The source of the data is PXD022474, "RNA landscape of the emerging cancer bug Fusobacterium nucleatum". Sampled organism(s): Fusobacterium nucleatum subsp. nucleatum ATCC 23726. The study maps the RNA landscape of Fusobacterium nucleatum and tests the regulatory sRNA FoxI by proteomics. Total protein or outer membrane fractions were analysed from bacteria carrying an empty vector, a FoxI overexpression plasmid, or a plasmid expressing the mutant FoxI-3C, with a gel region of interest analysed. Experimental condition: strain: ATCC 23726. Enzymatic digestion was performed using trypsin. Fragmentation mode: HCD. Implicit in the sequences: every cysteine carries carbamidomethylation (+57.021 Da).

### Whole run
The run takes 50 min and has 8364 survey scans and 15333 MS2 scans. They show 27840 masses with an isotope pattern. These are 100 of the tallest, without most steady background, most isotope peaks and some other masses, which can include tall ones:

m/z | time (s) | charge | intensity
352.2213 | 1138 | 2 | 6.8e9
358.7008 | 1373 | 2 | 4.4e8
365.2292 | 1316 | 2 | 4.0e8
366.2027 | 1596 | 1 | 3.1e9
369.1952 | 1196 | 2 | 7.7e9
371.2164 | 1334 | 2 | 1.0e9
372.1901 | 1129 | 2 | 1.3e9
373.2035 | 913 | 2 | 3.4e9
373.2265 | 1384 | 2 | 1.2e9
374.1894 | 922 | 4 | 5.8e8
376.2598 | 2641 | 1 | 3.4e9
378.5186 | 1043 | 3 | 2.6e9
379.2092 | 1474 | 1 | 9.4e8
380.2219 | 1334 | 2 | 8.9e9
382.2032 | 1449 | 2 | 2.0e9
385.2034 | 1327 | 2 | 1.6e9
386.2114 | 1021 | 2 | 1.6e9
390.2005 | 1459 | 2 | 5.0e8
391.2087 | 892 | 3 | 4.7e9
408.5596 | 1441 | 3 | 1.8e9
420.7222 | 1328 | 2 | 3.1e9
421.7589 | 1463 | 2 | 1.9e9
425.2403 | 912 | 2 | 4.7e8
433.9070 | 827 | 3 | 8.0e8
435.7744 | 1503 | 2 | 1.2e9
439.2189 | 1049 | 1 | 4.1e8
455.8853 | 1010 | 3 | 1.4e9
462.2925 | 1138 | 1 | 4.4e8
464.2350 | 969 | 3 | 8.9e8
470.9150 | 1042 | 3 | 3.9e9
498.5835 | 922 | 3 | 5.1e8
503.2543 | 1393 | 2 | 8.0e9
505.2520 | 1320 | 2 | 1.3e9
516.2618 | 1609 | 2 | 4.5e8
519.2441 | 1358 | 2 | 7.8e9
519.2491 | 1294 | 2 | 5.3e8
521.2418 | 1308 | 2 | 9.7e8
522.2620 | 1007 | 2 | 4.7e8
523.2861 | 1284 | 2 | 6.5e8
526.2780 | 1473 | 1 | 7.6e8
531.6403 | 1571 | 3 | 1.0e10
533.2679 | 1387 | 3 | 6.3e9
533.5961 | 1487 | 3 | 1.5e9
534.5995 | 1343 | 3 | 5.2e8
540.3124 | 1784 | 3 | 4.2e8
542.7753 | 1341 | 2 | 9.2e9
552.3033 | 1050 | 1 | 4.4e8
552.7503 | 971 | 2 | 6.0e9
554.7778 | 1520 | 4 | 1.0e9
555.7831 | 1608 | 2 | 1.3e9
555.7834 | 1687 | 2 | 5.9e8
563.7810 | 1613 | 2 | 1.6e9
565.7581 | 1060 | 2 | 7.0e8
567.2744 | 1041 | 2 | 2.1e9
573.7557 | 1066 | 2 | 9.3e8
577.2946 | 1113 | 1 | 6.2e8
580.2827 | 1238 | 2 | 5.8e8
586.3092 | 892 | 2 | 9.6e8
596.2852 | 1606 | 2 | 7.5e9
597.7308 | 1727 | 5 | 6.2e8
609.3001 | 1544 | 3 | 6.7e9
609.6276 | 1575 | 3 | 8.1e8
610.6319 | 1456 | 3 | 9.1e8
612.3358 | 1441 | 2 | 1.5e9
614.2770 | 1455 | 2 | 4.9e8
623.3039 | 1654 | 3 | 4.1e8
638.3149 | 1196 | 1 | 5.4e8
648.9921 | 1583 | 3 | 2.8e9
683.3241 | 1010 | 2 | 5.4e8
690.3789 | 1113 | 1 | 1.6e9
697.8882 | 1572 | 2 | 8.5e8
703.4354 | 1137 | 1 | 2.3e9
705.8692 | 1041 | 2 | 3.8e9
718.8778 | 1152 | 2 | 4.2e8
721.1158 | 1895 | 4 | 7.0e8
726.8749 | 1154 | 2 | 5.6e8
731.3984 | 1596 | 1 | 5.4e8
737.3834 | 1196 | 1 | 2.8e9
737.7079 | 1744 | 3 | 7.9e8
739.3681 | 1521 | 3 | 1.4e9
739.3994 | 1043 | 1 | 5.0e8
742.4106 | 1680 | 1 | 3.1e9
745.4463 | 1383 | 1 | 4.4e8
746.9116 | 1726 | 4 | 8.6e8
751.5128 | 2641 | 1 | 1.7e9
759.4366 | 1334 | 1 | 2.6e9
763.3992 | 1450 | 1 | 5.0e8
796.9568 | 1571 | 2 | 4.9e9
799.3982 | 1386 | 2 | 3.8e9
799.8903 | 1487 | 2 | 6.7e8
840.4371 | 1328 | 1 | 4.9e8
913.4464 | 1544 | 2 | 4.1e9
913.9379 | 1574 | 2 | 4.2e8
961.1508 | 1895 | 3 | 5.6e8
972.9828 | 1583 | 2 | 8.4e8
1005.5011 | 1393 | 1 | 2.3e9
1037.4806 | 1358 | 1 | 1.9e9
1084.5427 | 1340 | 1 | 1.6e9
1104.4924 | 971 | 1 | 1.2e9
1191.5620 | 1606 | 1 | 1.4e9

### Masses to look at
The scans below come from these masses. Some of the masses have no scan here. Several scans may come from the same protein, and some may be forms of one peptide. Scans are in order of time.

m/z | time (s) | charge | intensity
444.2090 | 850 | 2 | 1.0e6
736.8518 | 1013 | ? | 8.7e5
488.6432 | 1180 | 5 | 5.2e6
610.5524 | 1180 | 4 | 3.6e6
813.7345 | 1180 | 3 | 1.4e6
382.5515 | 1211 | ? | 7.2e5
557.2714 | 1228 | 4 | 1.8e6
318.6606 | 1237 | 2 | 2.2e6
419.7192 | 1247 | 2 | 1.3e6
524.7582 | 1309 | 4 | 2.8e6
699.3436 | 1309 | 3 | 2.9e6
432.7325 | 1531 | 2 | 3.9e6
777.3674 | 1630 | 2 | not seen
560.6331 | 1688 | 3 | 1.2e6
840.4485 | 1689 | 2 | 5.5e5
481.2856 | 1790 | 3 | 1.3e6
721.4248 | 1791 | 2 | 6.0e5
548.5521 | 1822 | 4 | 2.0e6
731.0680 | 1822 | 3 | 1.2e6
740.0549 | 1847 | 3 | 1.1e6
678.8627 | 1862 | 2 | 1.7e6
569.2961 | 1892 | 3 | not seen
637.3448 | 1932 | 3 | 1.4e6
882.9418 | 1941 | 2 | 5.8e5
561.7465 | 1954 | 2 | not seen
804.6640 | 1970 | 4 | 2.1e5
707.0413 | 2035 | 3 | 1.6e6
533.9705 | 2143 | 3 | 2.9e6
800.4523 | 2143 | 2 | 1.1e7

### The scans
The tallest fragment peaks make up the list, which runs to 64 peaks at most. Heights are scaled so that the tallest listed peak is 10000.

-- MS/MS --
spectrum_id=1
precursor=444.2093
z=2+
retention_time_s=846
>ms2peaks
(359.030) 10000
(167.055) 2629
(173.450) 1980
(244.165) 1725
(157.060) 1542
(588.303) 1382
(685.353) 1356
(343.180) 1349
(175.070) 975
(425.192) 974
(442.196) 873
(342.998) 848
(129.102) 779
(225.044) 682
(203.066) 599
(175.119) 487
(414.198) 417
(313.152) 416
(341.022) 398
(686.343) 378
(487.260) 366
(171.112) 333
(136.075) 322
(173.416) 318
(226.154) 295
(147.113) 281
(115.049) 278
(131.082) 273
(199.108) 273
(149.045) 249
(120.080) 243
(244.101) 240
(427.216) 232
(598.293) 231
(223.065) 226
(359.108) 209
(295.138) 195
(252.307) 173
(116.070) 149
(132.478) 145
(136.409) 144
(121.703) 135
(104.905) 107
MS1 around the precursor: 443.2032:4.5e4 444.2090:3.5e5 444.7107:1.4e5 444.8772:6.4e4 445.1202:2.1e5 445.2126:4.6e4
Fragment assignments: 244.17 = y2 | 588.30 = y5 | 685.35 = y6 | 343.18 = y6(2+) | 175.07 = a2 | 442.20 = int. PTNE | 129.10 = y1-H2O | 203.07 = b2 | 313.15 = int. PTN | 226.15 = y2-H2O | 147.11 = y1 | 295.14 = int. PTN-H2O
Hits:
- SDPTNEPK (0.99)
Source protein: M18 family aminopeptidase (HMPREF0397_1392, D5RDV7)

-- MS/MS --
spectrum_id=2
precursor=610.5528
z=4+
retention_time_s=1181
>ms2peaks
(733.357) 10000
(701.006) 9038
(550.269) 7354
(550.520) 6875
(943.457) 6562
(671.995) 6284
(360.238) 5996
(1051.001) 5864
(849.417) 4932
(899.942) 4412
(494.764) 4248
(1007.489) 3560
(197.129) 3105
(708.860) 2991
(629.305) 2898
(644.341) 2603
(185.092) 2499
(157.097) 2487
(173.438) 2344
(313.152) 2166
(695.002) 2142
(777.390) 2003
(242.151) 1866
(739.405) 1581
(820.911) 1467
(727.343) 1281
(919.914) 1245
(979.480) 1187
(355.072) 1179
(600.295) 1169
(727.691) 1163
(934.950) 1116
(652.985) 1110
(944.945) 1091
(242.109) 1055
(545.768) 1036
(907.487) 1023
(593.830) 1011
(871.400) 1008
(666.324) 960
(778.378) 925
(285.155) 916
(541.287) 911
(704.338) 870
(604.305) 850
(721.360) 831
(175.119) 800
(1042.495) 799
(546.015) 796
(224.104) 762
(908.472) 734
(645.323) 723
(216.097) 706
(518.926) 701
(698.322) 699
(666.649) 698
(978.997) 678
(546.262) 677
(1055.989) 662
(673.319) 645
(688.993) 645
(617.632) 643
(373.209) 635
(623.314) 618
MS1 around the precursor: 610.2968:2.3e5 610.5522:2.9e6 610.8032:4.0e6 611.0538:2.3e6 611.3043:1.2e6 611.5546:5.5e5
Fragment assignments: 733.36 = y21(3+) | 701.01 = y20(3+) | 550.27 = y21(4+) | 550.52 = y21(4+) isotope | 943.46 = y17(2+) | 672.00 = y19(3+) | 360.24 = y3 | 1051.00 = y20(2+) | 849.42 = y15(2+) | 899.94 = y16(2+) | 494.76 = y8(2+) | 1007.49 = y19(2+) | 197.13 = int. VP | 708.86 = y12(2+) | 629.31 = y17(3+) | 644.34 = y11(2+) | 185.09 = int. PS | 157.10 = int. PS-CO | 313.15 = int. PSGA | 777.39 = y13(2+) | 242.15 = b3 | 820.91 = y14(2+) | 600.30 = y16(3+) | 934.95 = y17-NH3(2+) | 652.99 = y18(3+) | 604.31 = y5 | 175.12 = y1 | 1042.50 = y20-NH3(2+) | 216.10 = int. SGA | 623.31 = b8-H2O
Hits:
- AAVPSGASTGSHEAVELRDEDKGR (0.99)
Source protein: Enolase (eno, Q8RI55)

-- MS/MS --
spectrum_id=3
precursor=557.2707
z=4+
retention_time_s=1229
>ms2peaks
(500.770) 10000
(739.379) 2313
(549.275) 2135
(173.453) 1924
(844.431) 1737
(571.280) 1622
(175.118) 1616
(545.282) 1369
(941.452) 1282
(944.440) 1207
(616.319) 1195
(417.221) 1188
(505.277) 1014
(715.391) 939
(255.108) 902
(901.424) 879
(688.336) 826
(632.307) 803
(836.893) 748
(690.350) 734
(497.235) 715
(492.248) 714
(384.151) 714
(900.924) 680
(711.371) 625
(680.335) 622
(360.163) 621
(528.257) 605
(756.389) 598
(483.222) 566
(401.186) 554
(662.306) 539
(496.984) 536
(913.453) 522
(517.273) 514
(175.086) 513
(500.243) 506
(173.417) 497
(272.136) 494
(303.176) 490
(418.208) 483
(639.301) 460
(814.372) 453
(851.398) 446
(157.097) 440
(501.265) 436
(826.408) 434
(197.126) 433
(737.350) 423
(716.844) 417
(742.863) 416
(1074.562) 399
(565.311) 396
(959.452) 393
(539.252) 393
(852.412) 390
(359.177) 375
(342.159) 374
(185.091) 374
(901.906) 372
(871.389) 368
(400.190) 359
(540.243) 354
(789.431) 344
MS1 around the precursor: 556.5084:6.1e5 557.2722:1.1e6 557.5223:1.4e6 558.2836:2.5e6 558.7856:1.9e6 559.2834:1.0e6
Compared with scan 2, the neutral mass is about 213.13 Da lighter. Moved by the same mass, divided by the ion's charge: scan 2's y15(2+) to 742.86 (y13(2+) here), y17(2+) to 836.89 (y15(2+) here), y19(2+) to 900.92 (y17(2+) here), y20(2+) to 944.44 (y18(2+) here), y21(4+) to 496.98 (y19(4+) here).
Fragment assignments: 944.44 = y18(2+) | 901.42 = y17(2+) isotope | 836.89 = y15(2+) | 497.24 = y19(4+) isotope | 900.92 = y17(2+) | 662.31 = y5 | 496.98 = y19(4+) | 742.86 = y13(2+) | 1074.56 = y9 | 852.41 = b18-NH3(2+)
Hits:
- AAVPSGASTGSHEAVELRDEDK (0.90)
Source protein: Enolase (eno, Q8RI55)

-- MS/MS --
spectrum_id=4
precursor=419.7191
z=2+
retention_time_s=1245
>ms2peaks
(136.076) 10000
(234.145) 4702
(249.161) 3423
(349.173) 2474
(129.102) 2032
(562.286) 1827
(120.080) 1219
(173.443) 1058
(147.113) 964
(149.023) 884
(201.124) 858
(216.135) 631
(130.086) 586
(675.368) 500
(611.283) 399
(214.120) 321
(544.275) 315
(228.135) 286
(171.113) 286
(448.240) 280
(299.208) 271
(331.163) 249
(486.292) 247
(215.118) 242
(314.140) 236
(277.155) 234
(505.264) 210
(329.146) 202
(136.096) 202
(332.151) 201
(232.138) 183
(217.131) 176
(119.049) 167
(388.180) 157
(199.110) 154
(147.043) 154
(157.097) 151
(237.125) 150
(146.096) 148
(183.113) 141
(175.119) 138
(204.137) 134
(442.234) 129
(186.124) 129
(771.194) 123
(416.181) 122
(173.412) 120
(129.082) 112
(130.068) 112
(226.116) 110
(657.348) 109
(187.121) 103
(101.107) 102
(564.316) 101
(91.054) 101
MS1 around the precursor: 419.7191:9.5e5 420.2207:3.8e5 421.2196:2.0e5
Fragment assignments: 136.08 = immonium Y | 234.15 = y2 | 249.16 = a2 | 349.17 = y3 | 129.10 = y1-H2O | 562.29 = y6 | 147.11 = y1 | 216.14 = y2-H2O | 130.09 = y1-NH3 | 675.37 = y7 | 214.12 = int. GGV | 544.28 = y6-H2O | 228.14 = int. LGG | 171.11 = int. LG | 448.24 = y4 | 331.16 = y3-H2O | 277.16 = b2 | 505.26 = y5 | 329.15 = int. GGVN(deam) | 157.10 = int. GV | 101.11 = immonium K
Hits:
- YLGGVN(deam)SK (0.99)
Source protein: Enolase (eno, Q8RI55)

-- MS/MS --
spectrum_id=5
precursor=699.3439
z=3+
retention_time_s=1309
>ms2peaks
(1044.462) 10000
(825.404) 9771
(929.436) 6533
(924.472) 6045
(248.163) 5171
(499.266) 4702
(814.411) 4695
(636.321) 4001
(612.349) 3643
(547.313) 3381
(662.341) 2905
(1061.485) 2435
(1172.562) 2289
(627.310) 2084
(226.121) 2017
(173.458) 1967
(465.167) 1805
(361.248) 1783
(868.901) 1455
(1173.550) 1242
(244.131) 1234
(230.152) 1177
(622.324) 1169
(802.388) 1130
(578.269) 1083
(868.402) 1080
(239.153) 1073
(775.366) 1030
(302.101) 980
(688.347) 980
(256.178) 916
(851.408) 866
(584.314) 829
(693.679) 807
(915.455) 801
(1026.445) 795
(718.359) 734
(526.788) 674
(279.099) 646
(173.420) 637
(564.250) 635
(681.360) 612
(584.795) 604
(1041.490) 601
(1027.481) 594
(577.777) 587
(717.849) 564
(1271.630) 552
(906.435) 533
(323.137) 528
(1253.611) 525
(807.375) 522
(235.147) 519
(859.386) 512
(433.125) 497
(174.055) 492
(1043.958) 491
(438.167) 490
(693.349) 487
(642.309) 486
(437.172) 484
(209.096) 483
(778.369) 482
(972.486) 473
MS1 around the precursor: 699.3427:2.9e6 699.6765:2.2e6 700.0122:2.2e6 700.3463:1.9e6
Fragment assignments: 1044.46 = b9 | 825.40 = y7 | 929.44 = b8 | 924.47 = y8 | 248.16 = y2 | 499.27 = b4 | 814.41 = b7 | 636.32 = b11(2+) | 612.35 = b5 | 547.31 = y5 | 662.34 = y6 | 1172.56 = b10 | 627.31 = b11-H2O(2+) | 465.17 = int. YDGE | 361.25 = y3 | 868.90 = b15(2+) isotope | 244.13 = int. DK | 230.15 = y2-H2O | 578.27 = b10-NH3(2+) | 868.40 = b15(2+) | 239.15 = b2-NH3 | 775.37 = b13(2+) | 302.10 = int. DGE | 256.18 = b2 | 693.68 = prec-NH3(3+) | 526.79 = y9(2+) | 279.10 = int. YD | 577.78 = b10-H2O(2+) | 717.85 = b12(2+) | 1271.63 = b11 | 1253.61 = b11-H2O | 859.39 = b15-H2O(2+) | 433.13 = int. SDDD | 693.35 = prec-H2O(3+)
Hits:
- VRQDISDDDKVYDGEITK (0.99)
Source protein: Efflux transporter, RND family, MFP subunit (HMPREF0397_1343, D5RDQ8)

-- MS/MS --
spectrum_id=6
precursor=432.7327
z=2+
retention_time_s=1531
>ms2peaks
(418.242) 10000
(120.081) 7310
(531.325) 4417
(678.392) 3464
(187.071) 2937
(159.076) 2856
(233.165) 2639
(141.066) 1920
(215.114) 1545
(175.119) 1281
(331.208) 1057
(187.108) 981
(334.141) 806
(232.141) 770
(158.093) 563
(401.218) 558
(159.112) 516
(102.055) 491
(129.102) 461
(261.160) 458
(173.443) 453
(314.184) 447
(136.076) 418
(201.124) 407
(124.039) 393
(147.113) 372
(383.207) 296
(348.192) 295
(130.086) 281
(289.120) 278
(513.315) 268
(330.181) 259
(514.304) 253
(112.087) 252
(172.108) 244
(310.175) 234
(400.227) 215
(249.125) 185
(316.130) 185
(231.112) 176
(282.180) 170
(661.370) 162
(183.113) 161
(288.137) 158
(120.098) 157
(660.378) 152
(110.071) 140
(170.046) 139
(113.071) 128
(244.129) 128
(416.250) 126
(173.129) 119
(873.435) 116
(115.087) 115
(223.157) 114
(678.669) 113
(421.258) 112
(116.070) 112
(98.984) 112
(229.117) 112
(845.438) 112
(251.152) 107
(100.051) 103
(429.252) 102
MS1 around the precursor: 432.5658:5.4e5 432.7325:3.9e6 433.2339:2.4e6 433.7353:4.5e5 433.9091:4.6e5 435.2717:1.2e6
Fragment assignments: 418.24 = y4 | 120.08 = immonium F | 531.33 = y5 | 678.39 = y6 | 187.07 = b2 | 159.08 = a2 | 233.17 = int. FI-CO | 215.11 = y2-NH3 | 175.12 = y1 | 331.21 = y3 | 187.11 = int. SV | 334.14 = b3 | 232.14 = y2 | 158.09 = y1-NH3 | 401.22 = y4-NH3 | 159.11 = int. SV-CO | 102.06 = immonium E | 261.16 = int. FI | 314.18 = y3-NH3 | 201.12 = int. IS | 348.19 = int. FIS | 513.32 = y5-H2O | 330.18 = int. FIS-H2O | 112.09 = immonium R-NH3 | 400.23 = y4-H2O | 316.13 = b3-H2O | 661.37 = y6-NH3 | 183.11 = int. IS-H2O | 660.38 = y6-H2O | 244.13 = int. SVG | 173.13 = int. IS-CO
Hits:
- GEFISVGR (0.99)
Source protein: M18 family aminopeptidase (HMPREF0397_1392, D5RDV7)

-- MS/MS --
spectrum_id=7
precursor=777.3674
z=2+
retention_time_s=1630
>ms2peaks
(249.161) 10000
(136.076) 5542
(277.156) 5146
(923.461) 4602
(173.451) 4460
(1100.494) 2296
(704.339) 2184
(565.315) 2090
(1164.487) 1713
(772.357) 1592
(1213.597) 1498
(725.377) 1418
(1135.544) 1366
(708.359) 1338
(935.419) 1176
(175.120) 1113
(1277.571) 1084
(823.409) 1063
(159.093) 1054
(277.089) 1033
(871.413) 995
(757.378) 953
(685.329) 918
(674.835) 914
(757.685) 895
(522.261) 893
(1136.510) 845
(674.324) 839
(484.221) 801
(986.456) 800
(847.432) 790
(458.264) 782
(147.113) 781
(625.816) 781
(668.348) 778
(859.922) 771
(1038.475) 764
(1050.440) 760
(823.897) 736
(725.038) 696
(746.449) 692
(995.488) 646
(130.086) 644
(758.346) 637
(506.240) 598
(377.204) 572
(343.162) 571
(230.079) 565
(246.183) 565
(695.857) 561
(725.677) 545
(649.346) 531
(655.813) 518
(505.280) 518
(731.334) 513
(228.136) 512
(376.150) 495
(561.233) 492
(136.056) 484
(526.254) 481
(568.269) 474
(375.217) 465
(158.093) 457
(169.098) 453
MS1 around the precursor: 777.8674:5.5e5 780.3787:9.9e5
Fragment assignments: 249.16 = a2 | 136.08 = immonium Y | 277.16 = b2 | 1100.49 = y9-CH4SO | 1164.49 = y9 | 772.36 = y6 | 708.36 = y6-CH4SO | 935.42 = y7 | 1277.57 = y10 | 685.33 = y5 | 522.26 = y4 | 458.26 = y4-CH4SO | 147.11 = y1 | 1050.44 = y8 | 130.09 = y1-NH3 | 343.16 = int. IND | 246.18 = y2 | 375.22 = y3
Hits:
- IYINDYSYM(ox)EVK (0.99)
Source protein: Efflux transporter, RND family, MFP subunit (HMPREF0397_1343, D5RDQ8)

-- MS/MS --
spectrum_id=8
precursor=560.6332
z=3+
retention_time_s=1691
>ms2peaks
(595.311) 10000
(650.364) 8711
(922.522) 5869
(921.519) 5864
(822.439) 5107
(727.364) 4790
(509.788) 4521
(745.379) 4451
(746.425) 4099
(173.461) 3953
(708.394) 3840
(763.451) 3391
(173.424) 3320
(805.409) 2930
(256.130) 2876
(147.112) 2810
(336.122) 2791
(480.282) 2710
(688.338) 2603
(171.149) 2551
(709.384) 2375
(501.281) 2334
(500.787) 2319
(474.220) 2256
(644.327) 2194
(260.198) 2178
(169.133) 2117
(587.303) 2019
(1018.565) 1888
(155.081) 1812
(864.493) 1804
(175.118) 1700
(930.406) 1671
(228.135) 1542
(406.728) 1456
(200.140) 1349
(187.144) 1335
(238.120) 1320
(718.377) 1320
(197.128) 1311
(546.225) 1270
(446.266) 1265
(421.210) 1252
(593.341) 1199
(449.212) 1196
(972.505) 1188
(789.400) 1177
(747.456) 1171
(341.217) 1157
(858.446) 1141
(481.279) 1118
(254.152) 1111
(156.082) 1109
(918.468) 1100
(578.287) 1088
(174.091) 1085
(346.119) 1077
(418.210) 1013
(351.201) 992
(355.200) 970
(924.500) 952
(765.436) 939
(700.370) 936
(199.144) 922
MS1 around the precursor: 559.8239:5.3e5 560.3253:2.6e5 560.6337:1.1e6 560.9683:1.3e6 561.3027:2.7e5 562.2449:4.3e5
Fragment assignments: 595.31 = y5 | 822.44 = y7 | 727.36 = b7-H2O | 509.79 = y9-H2O(2+) | 745.38 = b7 | 708.39 = y6 | 805.41 = y7-NH3 | 147.11 = y1 | 336.12 = int. N(deam)GY | 480.28 = y4 | 474.22 = b4 | 644.33 = b6 | 260.20 = y2 | 587.30 = b5 | 1018.57 = y9-H2O | 972.51 = b9 | 341.22 = int. LNL | 578.29 = y5-NH3
Hits:
- KTDEIGTLNLN(deam)GYIK (0.99)
Source protein: Efflux transporter, RND family, MFP subunit (HMPREF0397_1343, D5RDQ8)

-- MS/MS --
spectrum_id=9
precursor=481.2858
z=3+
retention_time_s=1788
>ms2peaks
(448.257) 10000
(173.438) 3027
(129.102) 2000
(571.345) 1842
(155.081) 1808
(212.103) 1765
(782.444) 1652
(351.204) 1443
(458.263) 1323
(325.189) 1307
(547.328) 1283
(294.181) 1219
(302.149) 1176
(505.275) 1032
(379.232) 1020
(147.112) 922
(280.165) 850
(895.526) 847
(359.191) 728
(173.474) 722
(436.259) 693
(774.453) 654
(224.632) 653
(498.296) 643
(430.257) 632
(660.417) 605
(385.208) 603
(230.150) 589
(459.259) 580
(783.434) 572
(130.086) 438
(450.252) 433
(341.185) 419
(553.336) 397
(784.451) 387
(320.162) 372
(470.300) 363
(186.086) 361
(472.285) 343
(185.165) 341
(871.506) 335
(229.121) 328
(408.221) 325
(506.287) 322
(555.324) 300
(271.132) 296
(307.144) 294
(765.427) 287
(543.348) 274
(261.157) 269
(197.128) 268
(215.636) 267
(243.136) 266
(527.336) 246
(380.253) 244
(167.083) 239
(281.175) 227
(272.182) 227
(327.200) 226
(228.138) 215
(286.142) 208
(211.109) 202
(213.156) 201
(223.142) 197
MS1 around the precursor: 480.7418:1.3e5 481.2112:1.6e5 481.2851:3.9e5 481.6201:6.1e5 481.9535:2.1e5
Fragment assignments: 448.26 = y4 | 129.10 = y1-H2O | 571.35 = b5 | 155.08 = int. PG | 212.10 = int. PN | 782.44 = b7 | 351.20 = y3 | 458.26 = b4 | 325.19 = int. IPN | 547.33 = y5 | 294.18 = y2 | 302.15 = int. PGF | 147.11 = y1 | 895.53 = b8 | 359.19 = b3 | 436.26 = y8(2+) | 774.45 = y7 | 224.63 = y4(2+) | 660.42 = y6 | 230.15 = b2 | 130.09 = y1-NH3 | 341.19 = b3-H2O | 553.34 = b5-H2O | 470.30 = int. KEVI | 871.51 = y8 | 229.12 = int. EV | 543.35 = a5 | 197.13 = int. VP | 211.11 = int. EV-H2O
Hits:
- TKEVIPNLVPGFK (0.99)
Source protein: Efflux transporter, RND family, MFP subunit (HMPREF0397_1343, D5RDQ8)

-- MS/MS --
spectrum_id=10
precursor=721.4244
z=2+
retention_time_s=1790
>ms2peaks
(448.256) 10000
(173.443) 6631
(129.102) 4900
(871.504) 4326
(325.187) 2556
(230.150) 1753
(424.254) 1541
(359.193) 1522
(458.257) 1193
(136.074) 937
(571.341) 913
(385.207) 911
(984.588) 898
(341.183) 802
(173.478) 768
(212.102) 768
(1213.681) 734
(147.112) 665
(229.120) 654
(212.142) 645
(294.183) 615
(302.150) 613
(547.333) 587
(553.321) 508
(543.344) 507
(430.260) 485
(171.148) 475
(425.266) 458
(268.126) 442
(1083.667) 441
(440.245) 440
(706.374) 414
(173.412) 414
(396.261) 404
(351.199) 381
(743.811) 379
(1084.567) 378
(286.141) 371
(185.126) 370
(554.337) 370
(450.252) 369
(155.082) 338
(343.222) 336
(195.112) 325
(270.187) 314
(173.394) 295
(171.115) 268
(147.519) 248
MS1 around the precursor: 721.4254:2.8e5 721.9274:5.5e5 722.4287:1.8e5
The same neutral mass as scan 9, in a different charge state and at about the same time. Shared peaks include that scan's b4, b5, y1, y2, y3, y4, y5 and y8.
Fragment assignments: 448.26 = y4 | 129.10 = y1-H2O | 871.50 = y8 | 325.19 = int. IPN | 230.15 = b2 | 424.25 = int. VIPN | 359.19 = b3 | 458.26 = b4 | 571.34 = b5 | 984.59 = y9 | 341.18 = b3-H2O | 212.10 = int. PN | 147.11 = y1 | 229.12 = int. EV | 212.14 = b2-H2O | 294.18 = y2 | 302.15 = int. PGF | 547.33 = y5 | 1083.67 = y10 | 440.25 = b4-H2O | 351.20 = y3 | 155.08 = int. PG
Hits:
- TKEVIPNLVPGFK (0.99)
Source protein: Efflux transporter, RND family, MFP subunit (HMPREF0397_1343, D5RDQ8)

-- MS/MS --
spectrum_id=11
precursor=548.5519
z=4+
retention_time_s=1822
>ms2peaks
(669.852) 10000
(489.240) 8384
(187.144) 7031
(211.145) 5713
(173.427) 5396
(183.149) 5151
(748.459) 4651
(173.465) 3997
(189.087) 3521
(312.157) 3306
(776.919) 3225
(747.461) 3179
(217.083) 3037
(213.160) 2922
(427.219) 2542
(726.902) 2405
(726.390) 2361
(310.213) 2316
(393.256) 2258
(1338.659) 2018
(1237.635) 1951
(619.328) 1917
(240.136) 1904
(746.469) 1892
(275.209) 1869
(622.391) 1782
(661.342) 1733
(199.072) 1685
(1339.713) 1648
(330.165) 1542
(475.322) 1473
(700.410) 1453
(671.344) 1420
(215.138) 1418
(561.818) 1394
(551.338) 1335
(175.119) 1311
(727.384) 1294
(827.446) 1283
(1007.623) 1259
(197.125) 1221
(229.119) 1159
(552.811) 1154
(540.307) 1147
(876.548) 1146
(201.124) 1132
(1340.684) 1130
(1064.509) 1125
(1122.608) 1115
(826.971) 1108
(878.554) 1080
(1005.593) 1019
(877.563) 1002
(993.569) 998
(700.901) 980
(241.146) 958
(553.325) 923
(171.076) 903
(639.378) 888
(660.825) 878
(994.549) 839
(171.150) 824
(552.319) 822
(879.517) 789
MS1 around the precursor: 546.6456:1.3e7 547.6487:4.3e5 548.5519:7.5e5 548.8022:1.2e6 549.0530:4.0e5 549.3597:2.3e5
Fragment assignments: 669.85 = y11(2+) | 189.09 = a2 | 312.16 = b3-H2O | 776.92 = y13(2+) | 217.08 = b2 | 427.22 = b4 | 726.39 = y12(2+) | 310.21 = int. PLV | 1237.64 = y10 | 619.33 = y10(2+) | 275.21 = y2 | 622.39 = y5 | 661.34 = y11-NH3(2+) | 199.07 = b2-H2O | 330.17 = b3 | 475.32 = y4 | 561.82 = y9(2+) | 552.81 = y9-H2O(2+) | 540.31 = b5 | 1122.61 = y9 | 993.57 = y8 | 639.38 = b6 | 879.52 = y7
Hits:
- DTLPLVTITDENEKFSLKK (0.99)
Source protein: M18 family aminopeptidase (HMPREF0397_1392, D5RDV7)

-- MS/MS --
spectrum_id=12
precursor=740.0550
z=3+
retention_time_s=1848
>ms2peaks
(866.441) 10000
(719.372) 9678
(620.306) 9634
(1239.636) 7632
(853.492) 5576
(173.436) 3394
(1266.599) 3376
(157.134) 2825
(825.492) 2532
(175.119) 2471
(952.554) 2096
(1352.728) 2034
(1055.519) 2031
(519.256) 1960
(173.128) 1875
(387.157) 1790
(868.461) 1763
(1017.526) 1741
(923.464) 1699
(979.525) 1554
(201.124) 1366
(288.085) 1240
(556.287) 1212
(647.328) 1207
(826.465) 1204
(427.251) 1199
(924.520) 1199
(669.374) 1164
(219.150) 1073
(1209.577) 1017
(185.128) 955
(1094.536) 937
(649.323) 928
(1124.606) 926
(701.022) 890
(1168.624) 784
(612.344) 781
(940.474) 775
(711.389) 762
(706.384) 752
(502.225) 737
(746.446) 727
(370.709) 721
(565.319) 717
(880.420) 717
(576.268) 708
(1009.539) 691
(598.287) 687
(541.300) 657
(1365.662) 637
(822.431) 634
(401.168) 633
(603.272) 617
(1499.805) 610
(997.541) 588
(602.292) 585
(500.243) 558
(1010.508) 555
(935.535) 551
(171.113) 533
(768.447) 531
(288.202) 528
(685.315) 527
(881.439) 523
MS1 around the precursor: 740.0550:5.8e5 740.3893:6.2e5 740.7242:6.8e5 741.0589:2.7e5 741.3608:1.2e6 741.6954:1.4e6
Fragment assignments: 866.44 = y7 | 719.37 = y6 | 620.31 = y5 | 1239.64 = b12 | 853.49 = b8 | 1266.60 = y11 | 157.13 = a2 | 825.49 = a8 | 175.12 = y1 | 952.55 = b9 | 1352.73 = b13 | 519.26 = y4 | 173.13 = int. VT-CO | 1017.53 = y18(2+) | 979.53 = y8 | 201.12 = int. VT | 288.09 = int. GDD | 427.25 = b8(2+) | 1209.58 = y10 | 185.13 = b2 | 1094.54 = y9 | 1124.61 = b11 | 612.34 = b6 | 502.23 = y4-NH3 | 370.71 = b7(2+) | 1365.66 = y12 | 401.17 = int. GDDL | 603.27 = y5-NH3 | 1499.81 = b14 | 602.29 = y5-H2O | 935.54 = b9-NH3 | 171.11 = int. IG
Hits:
- AIGDRVQIVGDDLFVTNTER (0.99)
Source protein: Enolase (eno, Q8RI55)

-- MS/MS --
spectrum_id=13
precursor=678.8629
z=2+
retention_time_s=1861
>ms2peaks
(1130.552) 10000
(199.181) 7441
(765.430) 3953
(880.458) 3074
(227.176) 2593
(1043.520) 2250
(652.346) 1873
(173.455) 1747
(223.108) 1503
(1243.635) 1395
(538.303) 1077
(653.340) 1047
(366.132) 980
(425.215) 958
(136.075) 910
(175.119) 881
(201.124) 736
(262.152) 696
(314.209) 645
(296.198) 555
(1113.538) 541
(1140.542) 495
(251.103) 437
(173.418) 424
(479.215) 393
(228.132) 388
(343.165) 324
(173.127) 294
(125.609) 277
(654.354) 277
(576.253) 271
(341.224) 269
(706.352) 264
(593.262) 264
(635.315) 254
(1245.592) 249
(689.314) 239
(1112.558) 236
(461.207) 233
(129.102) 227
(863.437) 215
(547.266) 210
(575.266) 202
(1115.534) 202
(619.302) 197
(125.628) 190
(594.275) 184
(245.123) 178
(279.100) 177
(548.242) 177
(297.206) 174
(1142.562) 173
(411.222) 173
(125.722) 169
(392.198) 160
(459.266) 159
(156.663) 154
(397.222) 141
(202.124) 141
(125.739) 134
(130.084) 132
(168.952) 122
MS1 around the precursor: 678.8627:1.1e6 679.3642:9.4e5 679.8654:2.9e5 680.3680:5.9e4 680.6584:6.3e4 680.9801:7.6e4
Fragment assignments: 1130.55 = y9 | 199.18 = a2 | 765.43 = y6 | 880.46 = y7 | 227.18 = b2 | 1043.52 = y8 | 652.35 = y5 | 223.11 = int. SY-CO | 1243.64 = y10 | 538.30 = y4 | 366.13 = int. SYD | 425.22 = y3 | 136.08 = immonium Y | 175.12 = y1 | 201.12 = int. LS | 262.15 = y2 | 314.21 = b3 | 296.20 = b3-H2O | 251.10 = int. SY | 479.22 = int. LSYD | 343.17 = int. DLN | 173.13 = int. LS-CO | 635.32 = y5-NH3 | 863.44 = y7-NH3 | 245.12 = y2-NH3 | 279.10 = int. YD | 459.27 = b4-H2O
Hits:
- ILSYDLNLYSR (0.99)
Source protein: M18 family aminopeptidase (HMPREF0397_1392, D5RDV7)

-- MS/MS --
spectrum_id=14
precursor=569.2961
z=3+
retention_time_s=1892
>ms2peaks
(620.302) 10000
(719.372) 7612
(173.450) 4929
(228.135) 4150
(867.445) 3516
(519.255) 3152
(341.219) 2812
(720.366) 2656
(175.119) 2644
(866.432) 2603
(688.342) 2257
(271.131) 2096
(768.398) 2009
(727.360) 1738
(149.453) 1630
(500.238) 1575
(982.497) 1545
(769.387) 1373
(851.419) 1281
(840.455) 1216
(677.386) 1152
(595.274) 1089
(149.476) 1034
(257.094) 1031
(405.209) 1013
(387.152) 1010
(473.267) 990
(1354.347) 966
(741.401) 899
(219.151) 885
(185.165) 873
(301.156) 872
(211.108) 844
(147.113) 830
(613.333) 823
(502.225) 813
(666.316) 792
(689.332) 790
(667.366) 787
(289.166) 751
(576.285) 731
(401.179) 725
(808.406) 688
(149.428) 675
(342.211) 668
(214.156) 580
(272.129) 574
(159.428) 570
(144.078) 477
Against scan 12, the neutral mass is about 512.28 Da lighter. Recurring here: that scan's y1, y4, y5, y6 and y7. Shifted by that mass: that scan's b8 to 341.22 (b3 here), b12 to 727.36 (b7 here), b13 to 840.46 (b8 here).
Fragment assignments: 620.30 = y5 | 719.37 = y6 | 228.14 = b2 | 519.26 = y4 | 341.22 = b3 | 175.12 = y1 | 866.43 = y7 | 727.36 = b7 | 840.46 = b8 | 405.21 = y3 | 387.15 = int. VGDD | 211.11 = b2-NH3 | 502.23 = y4-NH3
Hits:
- VQIVGDDLFVTNTER (0.99)
Source protein: Enolase (eno, Q8RI55)

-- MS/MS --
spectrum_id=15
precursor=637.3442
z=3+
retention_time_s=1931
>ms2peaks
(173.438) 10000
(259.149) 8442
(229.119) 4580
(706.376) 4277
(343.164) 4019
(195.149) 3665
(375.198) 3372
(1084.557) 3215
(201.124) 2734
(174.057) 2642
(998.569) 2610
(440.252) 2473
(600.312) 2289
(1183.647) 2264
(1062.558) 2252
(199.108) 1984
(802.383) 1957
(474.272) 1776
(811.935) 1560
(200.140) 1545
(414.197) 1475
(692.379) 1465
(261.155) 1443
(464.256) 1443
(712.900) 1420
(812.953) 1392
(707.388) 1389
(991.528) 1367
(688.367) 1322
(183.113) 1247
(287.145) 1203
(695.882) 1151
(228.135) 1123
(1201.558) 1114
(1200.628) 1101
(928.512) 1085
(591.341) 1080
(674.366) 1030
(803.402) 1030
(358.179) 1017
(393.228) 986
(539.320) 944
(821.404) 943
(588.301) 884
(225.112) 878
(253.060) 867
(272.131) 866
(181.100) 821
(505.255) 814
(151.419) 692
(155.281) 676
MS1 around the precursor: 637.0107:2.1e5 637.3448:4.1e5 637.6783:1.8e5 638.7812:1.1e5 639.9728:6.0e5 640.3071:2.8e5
Fragment assignments: 229.12 = b2 | 343.16 = b3 | 375.20 = y3 | 201.12 = a2 | 998.57 = y10-CH4SO | 600.31 = y11(2+) | 1062.56 = y10 | 474.27 = y4 | 414.20 = int. DNLA | 692.38 = y13(2+) | 261.16 = y2 | 991.53 = y9 | 803.40 = y7-H2O | 821.40 = y7
Hits:
- LDNLAALHAGLM(ox)SLVNNK (0.99)
Source protein: M18 family aminopeptidase (HMPREF0397_1392, D5RDV7)

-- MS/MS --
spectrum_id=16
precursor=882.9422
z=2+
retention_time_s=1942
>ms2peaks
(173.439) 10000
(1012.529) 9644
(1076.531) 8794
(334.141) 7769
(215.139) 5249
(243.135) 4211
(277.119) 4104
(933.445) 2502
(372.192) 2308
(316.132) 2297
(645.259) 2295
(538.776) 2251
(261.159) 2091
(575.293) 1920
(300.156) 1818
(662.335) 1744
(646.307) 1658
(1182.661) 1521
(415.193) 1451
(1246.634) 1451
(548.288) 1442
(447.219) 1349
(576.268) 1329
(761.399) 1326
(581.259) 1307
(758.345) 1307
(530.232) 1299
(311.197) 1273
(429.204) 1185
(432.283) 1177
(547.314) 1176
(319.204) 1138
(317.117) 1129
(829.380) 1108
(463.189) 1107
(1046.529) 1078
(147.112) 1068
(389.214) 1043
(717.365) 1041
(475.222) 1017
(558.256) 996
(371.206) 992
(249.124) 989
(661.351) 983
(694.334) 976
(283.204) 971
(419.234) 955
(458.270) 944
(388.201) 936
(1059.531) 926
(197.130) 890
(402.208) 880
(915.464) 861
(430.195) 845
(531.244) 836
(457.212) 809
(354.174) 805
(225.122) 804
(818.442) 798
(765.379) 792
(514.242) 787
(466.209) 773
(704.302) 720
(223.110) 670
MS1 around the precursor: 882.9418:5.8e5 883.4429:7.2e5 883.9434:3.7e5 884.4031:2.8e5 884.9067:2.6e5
Fragment assignments: 1012.53 = y10-CH4SO | 1076.53 = y10 | 334.14 = int. FEG | 215.14 = a2 | 243.14 = b2 | 372.19 = b3-H2O | 316.13 = int. PAM(ox) | 645.26 = int. PAM(ox)VDD | 538.78 = y10(2+) | 300.16 = int. EGL | 662.34 = y6 | 1246.63 = y12 | 576.27 = b5 | 761.40 = y7 | 530.23 = int. PAM(ox)VD | 432.28 = y4 | 547.31 = y5 | 147.11 = y1 | 558.26 = b5-H2O | 225.12 = b2-H2O
Hits:
- EIFEGLPAM(ox)VDDIATK (0.99)
Source protein: FAD dependent oxidoreductase (fixC, D5REM2)

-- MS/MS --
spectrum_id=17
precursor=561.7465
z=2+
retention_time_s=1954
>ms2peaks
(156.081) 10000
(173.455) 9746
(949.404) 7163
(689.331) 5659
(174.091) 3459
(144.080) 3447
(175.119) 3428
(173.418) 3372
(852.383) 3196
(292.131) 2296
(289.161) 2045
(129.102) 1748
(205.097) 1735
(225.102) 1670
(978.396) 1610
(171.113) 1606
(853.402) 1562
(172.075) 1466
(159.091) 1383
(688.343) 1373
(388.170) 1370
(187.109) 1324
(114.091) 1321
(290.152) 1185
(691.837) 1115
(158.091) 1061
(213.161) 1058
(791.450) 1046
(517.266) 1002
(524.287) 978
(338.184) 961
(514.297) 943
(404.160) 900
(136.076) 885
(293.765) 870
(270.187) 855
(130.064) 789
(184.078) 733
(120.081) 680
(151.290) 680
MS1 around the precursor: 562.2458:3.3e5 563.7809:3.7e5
Fragment assignments: no assignments
Hits: no reliable match

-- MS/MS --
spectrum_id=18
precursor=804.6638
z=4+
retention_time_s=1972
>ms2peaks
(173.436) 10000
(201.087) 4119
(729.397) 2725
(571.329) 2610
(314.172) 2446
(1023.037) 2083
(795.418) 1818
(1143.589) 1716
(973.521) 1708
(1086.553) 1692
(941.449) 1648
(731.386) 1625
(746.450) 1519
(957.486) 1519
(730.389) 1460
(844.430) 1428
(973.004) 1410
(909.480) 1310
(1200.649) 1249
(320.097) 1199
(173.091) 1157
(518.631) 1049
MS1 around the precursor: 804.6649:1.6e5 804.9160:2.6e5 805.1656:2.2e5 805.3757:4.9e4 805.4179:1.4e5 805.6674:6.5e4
Fragment assignments: 201.09 = b2 | 729.40 = y7 | 571.33 = y5 | 314.17 = b3 | 1143.59 = y20(2+) | 1086.55 = y10 | 730.39 = y13(2+) | 844.43 = y8 | 973.00 = y17(2+) | 173.09 = a2
Hits:
- EALLGM(ox)DALNQVEIDKIM(ox)LELDGTPNKGR (0.90)
Source protein: a variant or close relative of Enolase (eno, Q8RI55)

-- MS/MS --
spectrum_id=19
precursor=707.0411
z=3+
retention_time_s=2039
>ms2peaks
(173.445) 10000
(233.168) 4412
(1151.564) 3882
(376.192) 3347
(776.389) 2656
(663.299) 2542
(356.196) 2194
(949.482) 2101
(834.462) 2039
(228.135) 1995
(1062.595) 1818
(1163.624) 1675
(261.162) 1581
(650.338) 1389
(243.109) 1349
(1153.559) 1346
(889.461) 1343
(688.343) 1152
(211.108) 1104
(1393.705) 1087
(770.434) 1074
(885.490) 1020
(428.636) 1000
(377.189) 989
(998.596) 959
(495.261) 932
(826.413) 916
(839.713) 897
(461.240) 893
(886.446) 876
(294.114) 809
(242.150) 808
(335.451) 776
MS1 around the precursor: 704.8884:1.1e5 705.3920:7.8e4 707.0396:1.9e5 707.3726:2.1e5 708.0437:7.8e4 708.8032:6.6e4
Fragment assignments: 356.20 = b3 | 949.48 = y8 | 834.46 = y7 | 228.14 = b2 | 1163.62 = y10 | 650.34 = y5 | 688.34 = y12-H2O(2+) | 211.11 = b2-NH3 | 1393.71 = y12 | 885.49 = y8-CH4SO
Hits:
- LNQIGSLTETLDAIEM(ox)AKR (0.90)
Source protein: Enolase (eno, Q8RI55)
Another precursor seems to contribute: FIDFLISDEGQK, charge 2, m/z 706.36; its peaks: 261.16 = b2 | 376.19 = b3 | 461.24 = y4 | 663.30 = y6 | 776.39 = y7 | 1151.56 = y10

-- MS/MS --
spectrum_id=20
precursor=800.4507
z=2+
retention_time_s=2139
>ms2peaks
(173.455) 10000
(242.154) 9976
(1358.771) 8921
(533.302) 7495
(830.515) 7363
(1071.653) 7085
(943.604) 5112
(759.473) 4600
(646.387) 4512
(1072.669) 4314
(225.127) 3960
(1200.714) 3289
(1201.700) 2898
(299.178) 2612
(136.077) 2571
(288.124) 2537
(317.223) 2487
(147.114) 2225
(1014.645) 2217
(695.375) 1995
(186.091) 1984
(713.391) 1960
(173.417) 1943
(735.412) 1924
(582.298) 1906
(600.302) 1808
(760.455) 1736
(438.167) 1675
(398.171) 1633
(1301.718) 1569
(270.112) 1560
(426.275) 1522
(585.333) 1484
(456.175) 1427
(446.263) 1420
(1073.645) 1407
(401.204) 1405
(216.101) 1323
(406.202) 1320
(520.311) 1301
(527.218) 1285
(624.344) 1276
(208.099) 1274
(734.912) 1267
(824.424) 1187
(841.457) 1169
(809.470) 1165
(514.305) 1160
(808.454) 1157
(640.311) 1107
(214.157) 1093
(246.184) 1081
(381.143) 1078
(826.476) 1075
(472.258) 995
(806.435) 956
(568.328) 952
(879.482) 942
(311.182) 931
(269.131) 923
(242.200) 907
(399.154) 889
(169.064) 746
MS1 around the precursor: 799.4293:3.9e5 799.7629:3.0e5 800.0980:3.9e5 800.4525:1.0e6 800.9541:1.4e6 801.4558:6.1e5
Fragment assignments: 242.15 = b2 | 1358.77 = y14 | 533.30 = y5 | 830.52 = y8 | 1071.65 = y11 | 943.60 = y9 | 759.47 = y7 | 646.39 = y6 | 225.13 = b2-NH3 | 1200.71 = y12 | 299.18 = b3 | 288.12 = int. GTE | 317.22 = y3 | 147.11 = y1 | 1014.65 = y10 | 735.41 = y15-NH3(2+) | 270.11 = int. GTE-H2O | 446.26 = y4 | 734.91 = y15-H2O(2+) | 824.42 = b9-NH3 | 841.46 = b9 | 640.31 = b7-NH3 | 214.16 = a2 | 246.18 = y2
Hits:
- IQGTEGALALISEAVK (0.99)
Source protein: Enolase (eno, Q8RI55)

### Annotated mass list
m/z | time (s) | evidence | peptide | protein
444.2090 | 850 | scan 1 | SDPTNEPK | M18 family aminopeptidase (D5RDV7)
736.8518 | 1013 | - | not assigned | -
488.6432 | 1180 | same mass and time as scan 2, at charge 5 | AAVPSGASTGSHEAVELRDEDKGR | eno
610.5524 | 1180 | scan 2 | AAVPSGASTGSHEAVELRDEDKGR | eno
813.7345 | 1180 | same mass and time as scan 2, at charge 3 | AAVPSGASTGSHEAVELRDEDKGR | eno
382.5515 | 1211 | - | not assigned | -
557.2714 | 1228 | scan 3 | AAVPSGASTGSHEAVELRDEDK | eno
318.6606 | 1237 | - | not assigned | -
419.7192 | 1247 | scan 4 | YLGGVN(deam)SK | eno
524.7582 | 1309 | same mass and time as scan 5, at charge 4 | VRQDISDDDKVYDGEITK | Efflux transporter, RND family, MFP subunit (D5RDQ8)
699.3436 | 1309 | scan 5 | VRQDISDDDKVYDGEITK | Efflux transporter, RND family, MFP subunit (D5RDQ8)
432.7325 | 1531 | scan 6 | GEFISVGR | M18 family aminopeptidase (D5RDV7)
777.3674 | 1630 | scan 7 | IYINDYSYM(ox)EVK | Efflux transporter, RND family, MFP subunit (D5RDQ8)
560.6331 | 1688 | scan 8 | KTDEIGTLNLN(deam)GYIK | Efflux transporter, RND family, MFP subunit (D5RDQ8)
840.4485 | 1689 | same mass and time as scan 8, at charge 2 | KTDEIGTLNLN(deam)GYIK | Efflux transporter, RND family, MFP subunit (D5RDQ8)
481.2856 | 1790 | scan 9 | TKEVIPNLVPGFK | Efflux transporter, RND family, MFP subunit (D5RDQ8)
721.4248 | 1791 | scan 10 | TKEVIPNLVPGFK | Efflux transporter, RND family, MFP subunit (D5RDQ8)
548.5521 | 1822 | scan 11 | DTLPLVTITDENEKFSLKK | M18 family aminopeptidase (D5RDV7)
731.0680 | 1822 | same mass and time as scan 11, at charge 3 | DTLPLVTITDENEKFSLKK | M18 family aminopeptidase (D5RDV7)
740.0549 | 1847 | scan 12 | AIGDRVQIVGDDLFVTNTER | eno
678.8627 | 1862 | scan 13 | ILSYDLNLYSR | M18 family aminopeptidase (D5RDV7)
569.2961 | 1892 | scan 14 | VQIVGDDLFVTNTER | eno
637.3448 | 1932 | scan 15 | LDNLAALHAGLM(ox)SLVNNK | M18 family aminopeptidase (D5RDV7)
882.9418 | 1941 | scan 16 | EIFEGLPAM(ox)VDDIATK | fixC
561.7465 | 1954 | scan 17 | not assigned | -
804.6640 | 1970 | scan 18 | EALLGM(ox)DALNQVEIDKIM(ox)LELDGTPNKGR | a variant or close relative of eno
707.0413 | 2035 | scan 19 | LNQIGSLTETLDAIEM(ox)AKR | eno
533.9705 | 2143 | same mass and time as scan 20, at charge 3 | IQGTEGALALISEAVK | eno
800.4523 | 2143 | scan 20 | IQGTEGALALISEAVK | eno

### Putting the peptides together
- Scans 1, 6, 11, 13 and 15: 5 peptides of M18 family aminopeptidase (HMPREF0397_1392, D5RDV7). These scans cover residues 175-193, 206-216, 226-251 and 324-331 of its 429 residues.
- Scans 2, 3, 4, 12, 14, 18, 19 and 20: 8 peptides of Enolase (eno, Q8RI55) or of its close relatives.
- Scans 5, 7, 8, 9 and 10: 4 peptides of Efflux transporter, RND family, MFP subunit (HMPREF0397_1343, D5RDQ8). These scans cover residues 35-61, 223-240 and 262-274 of its 380 residues.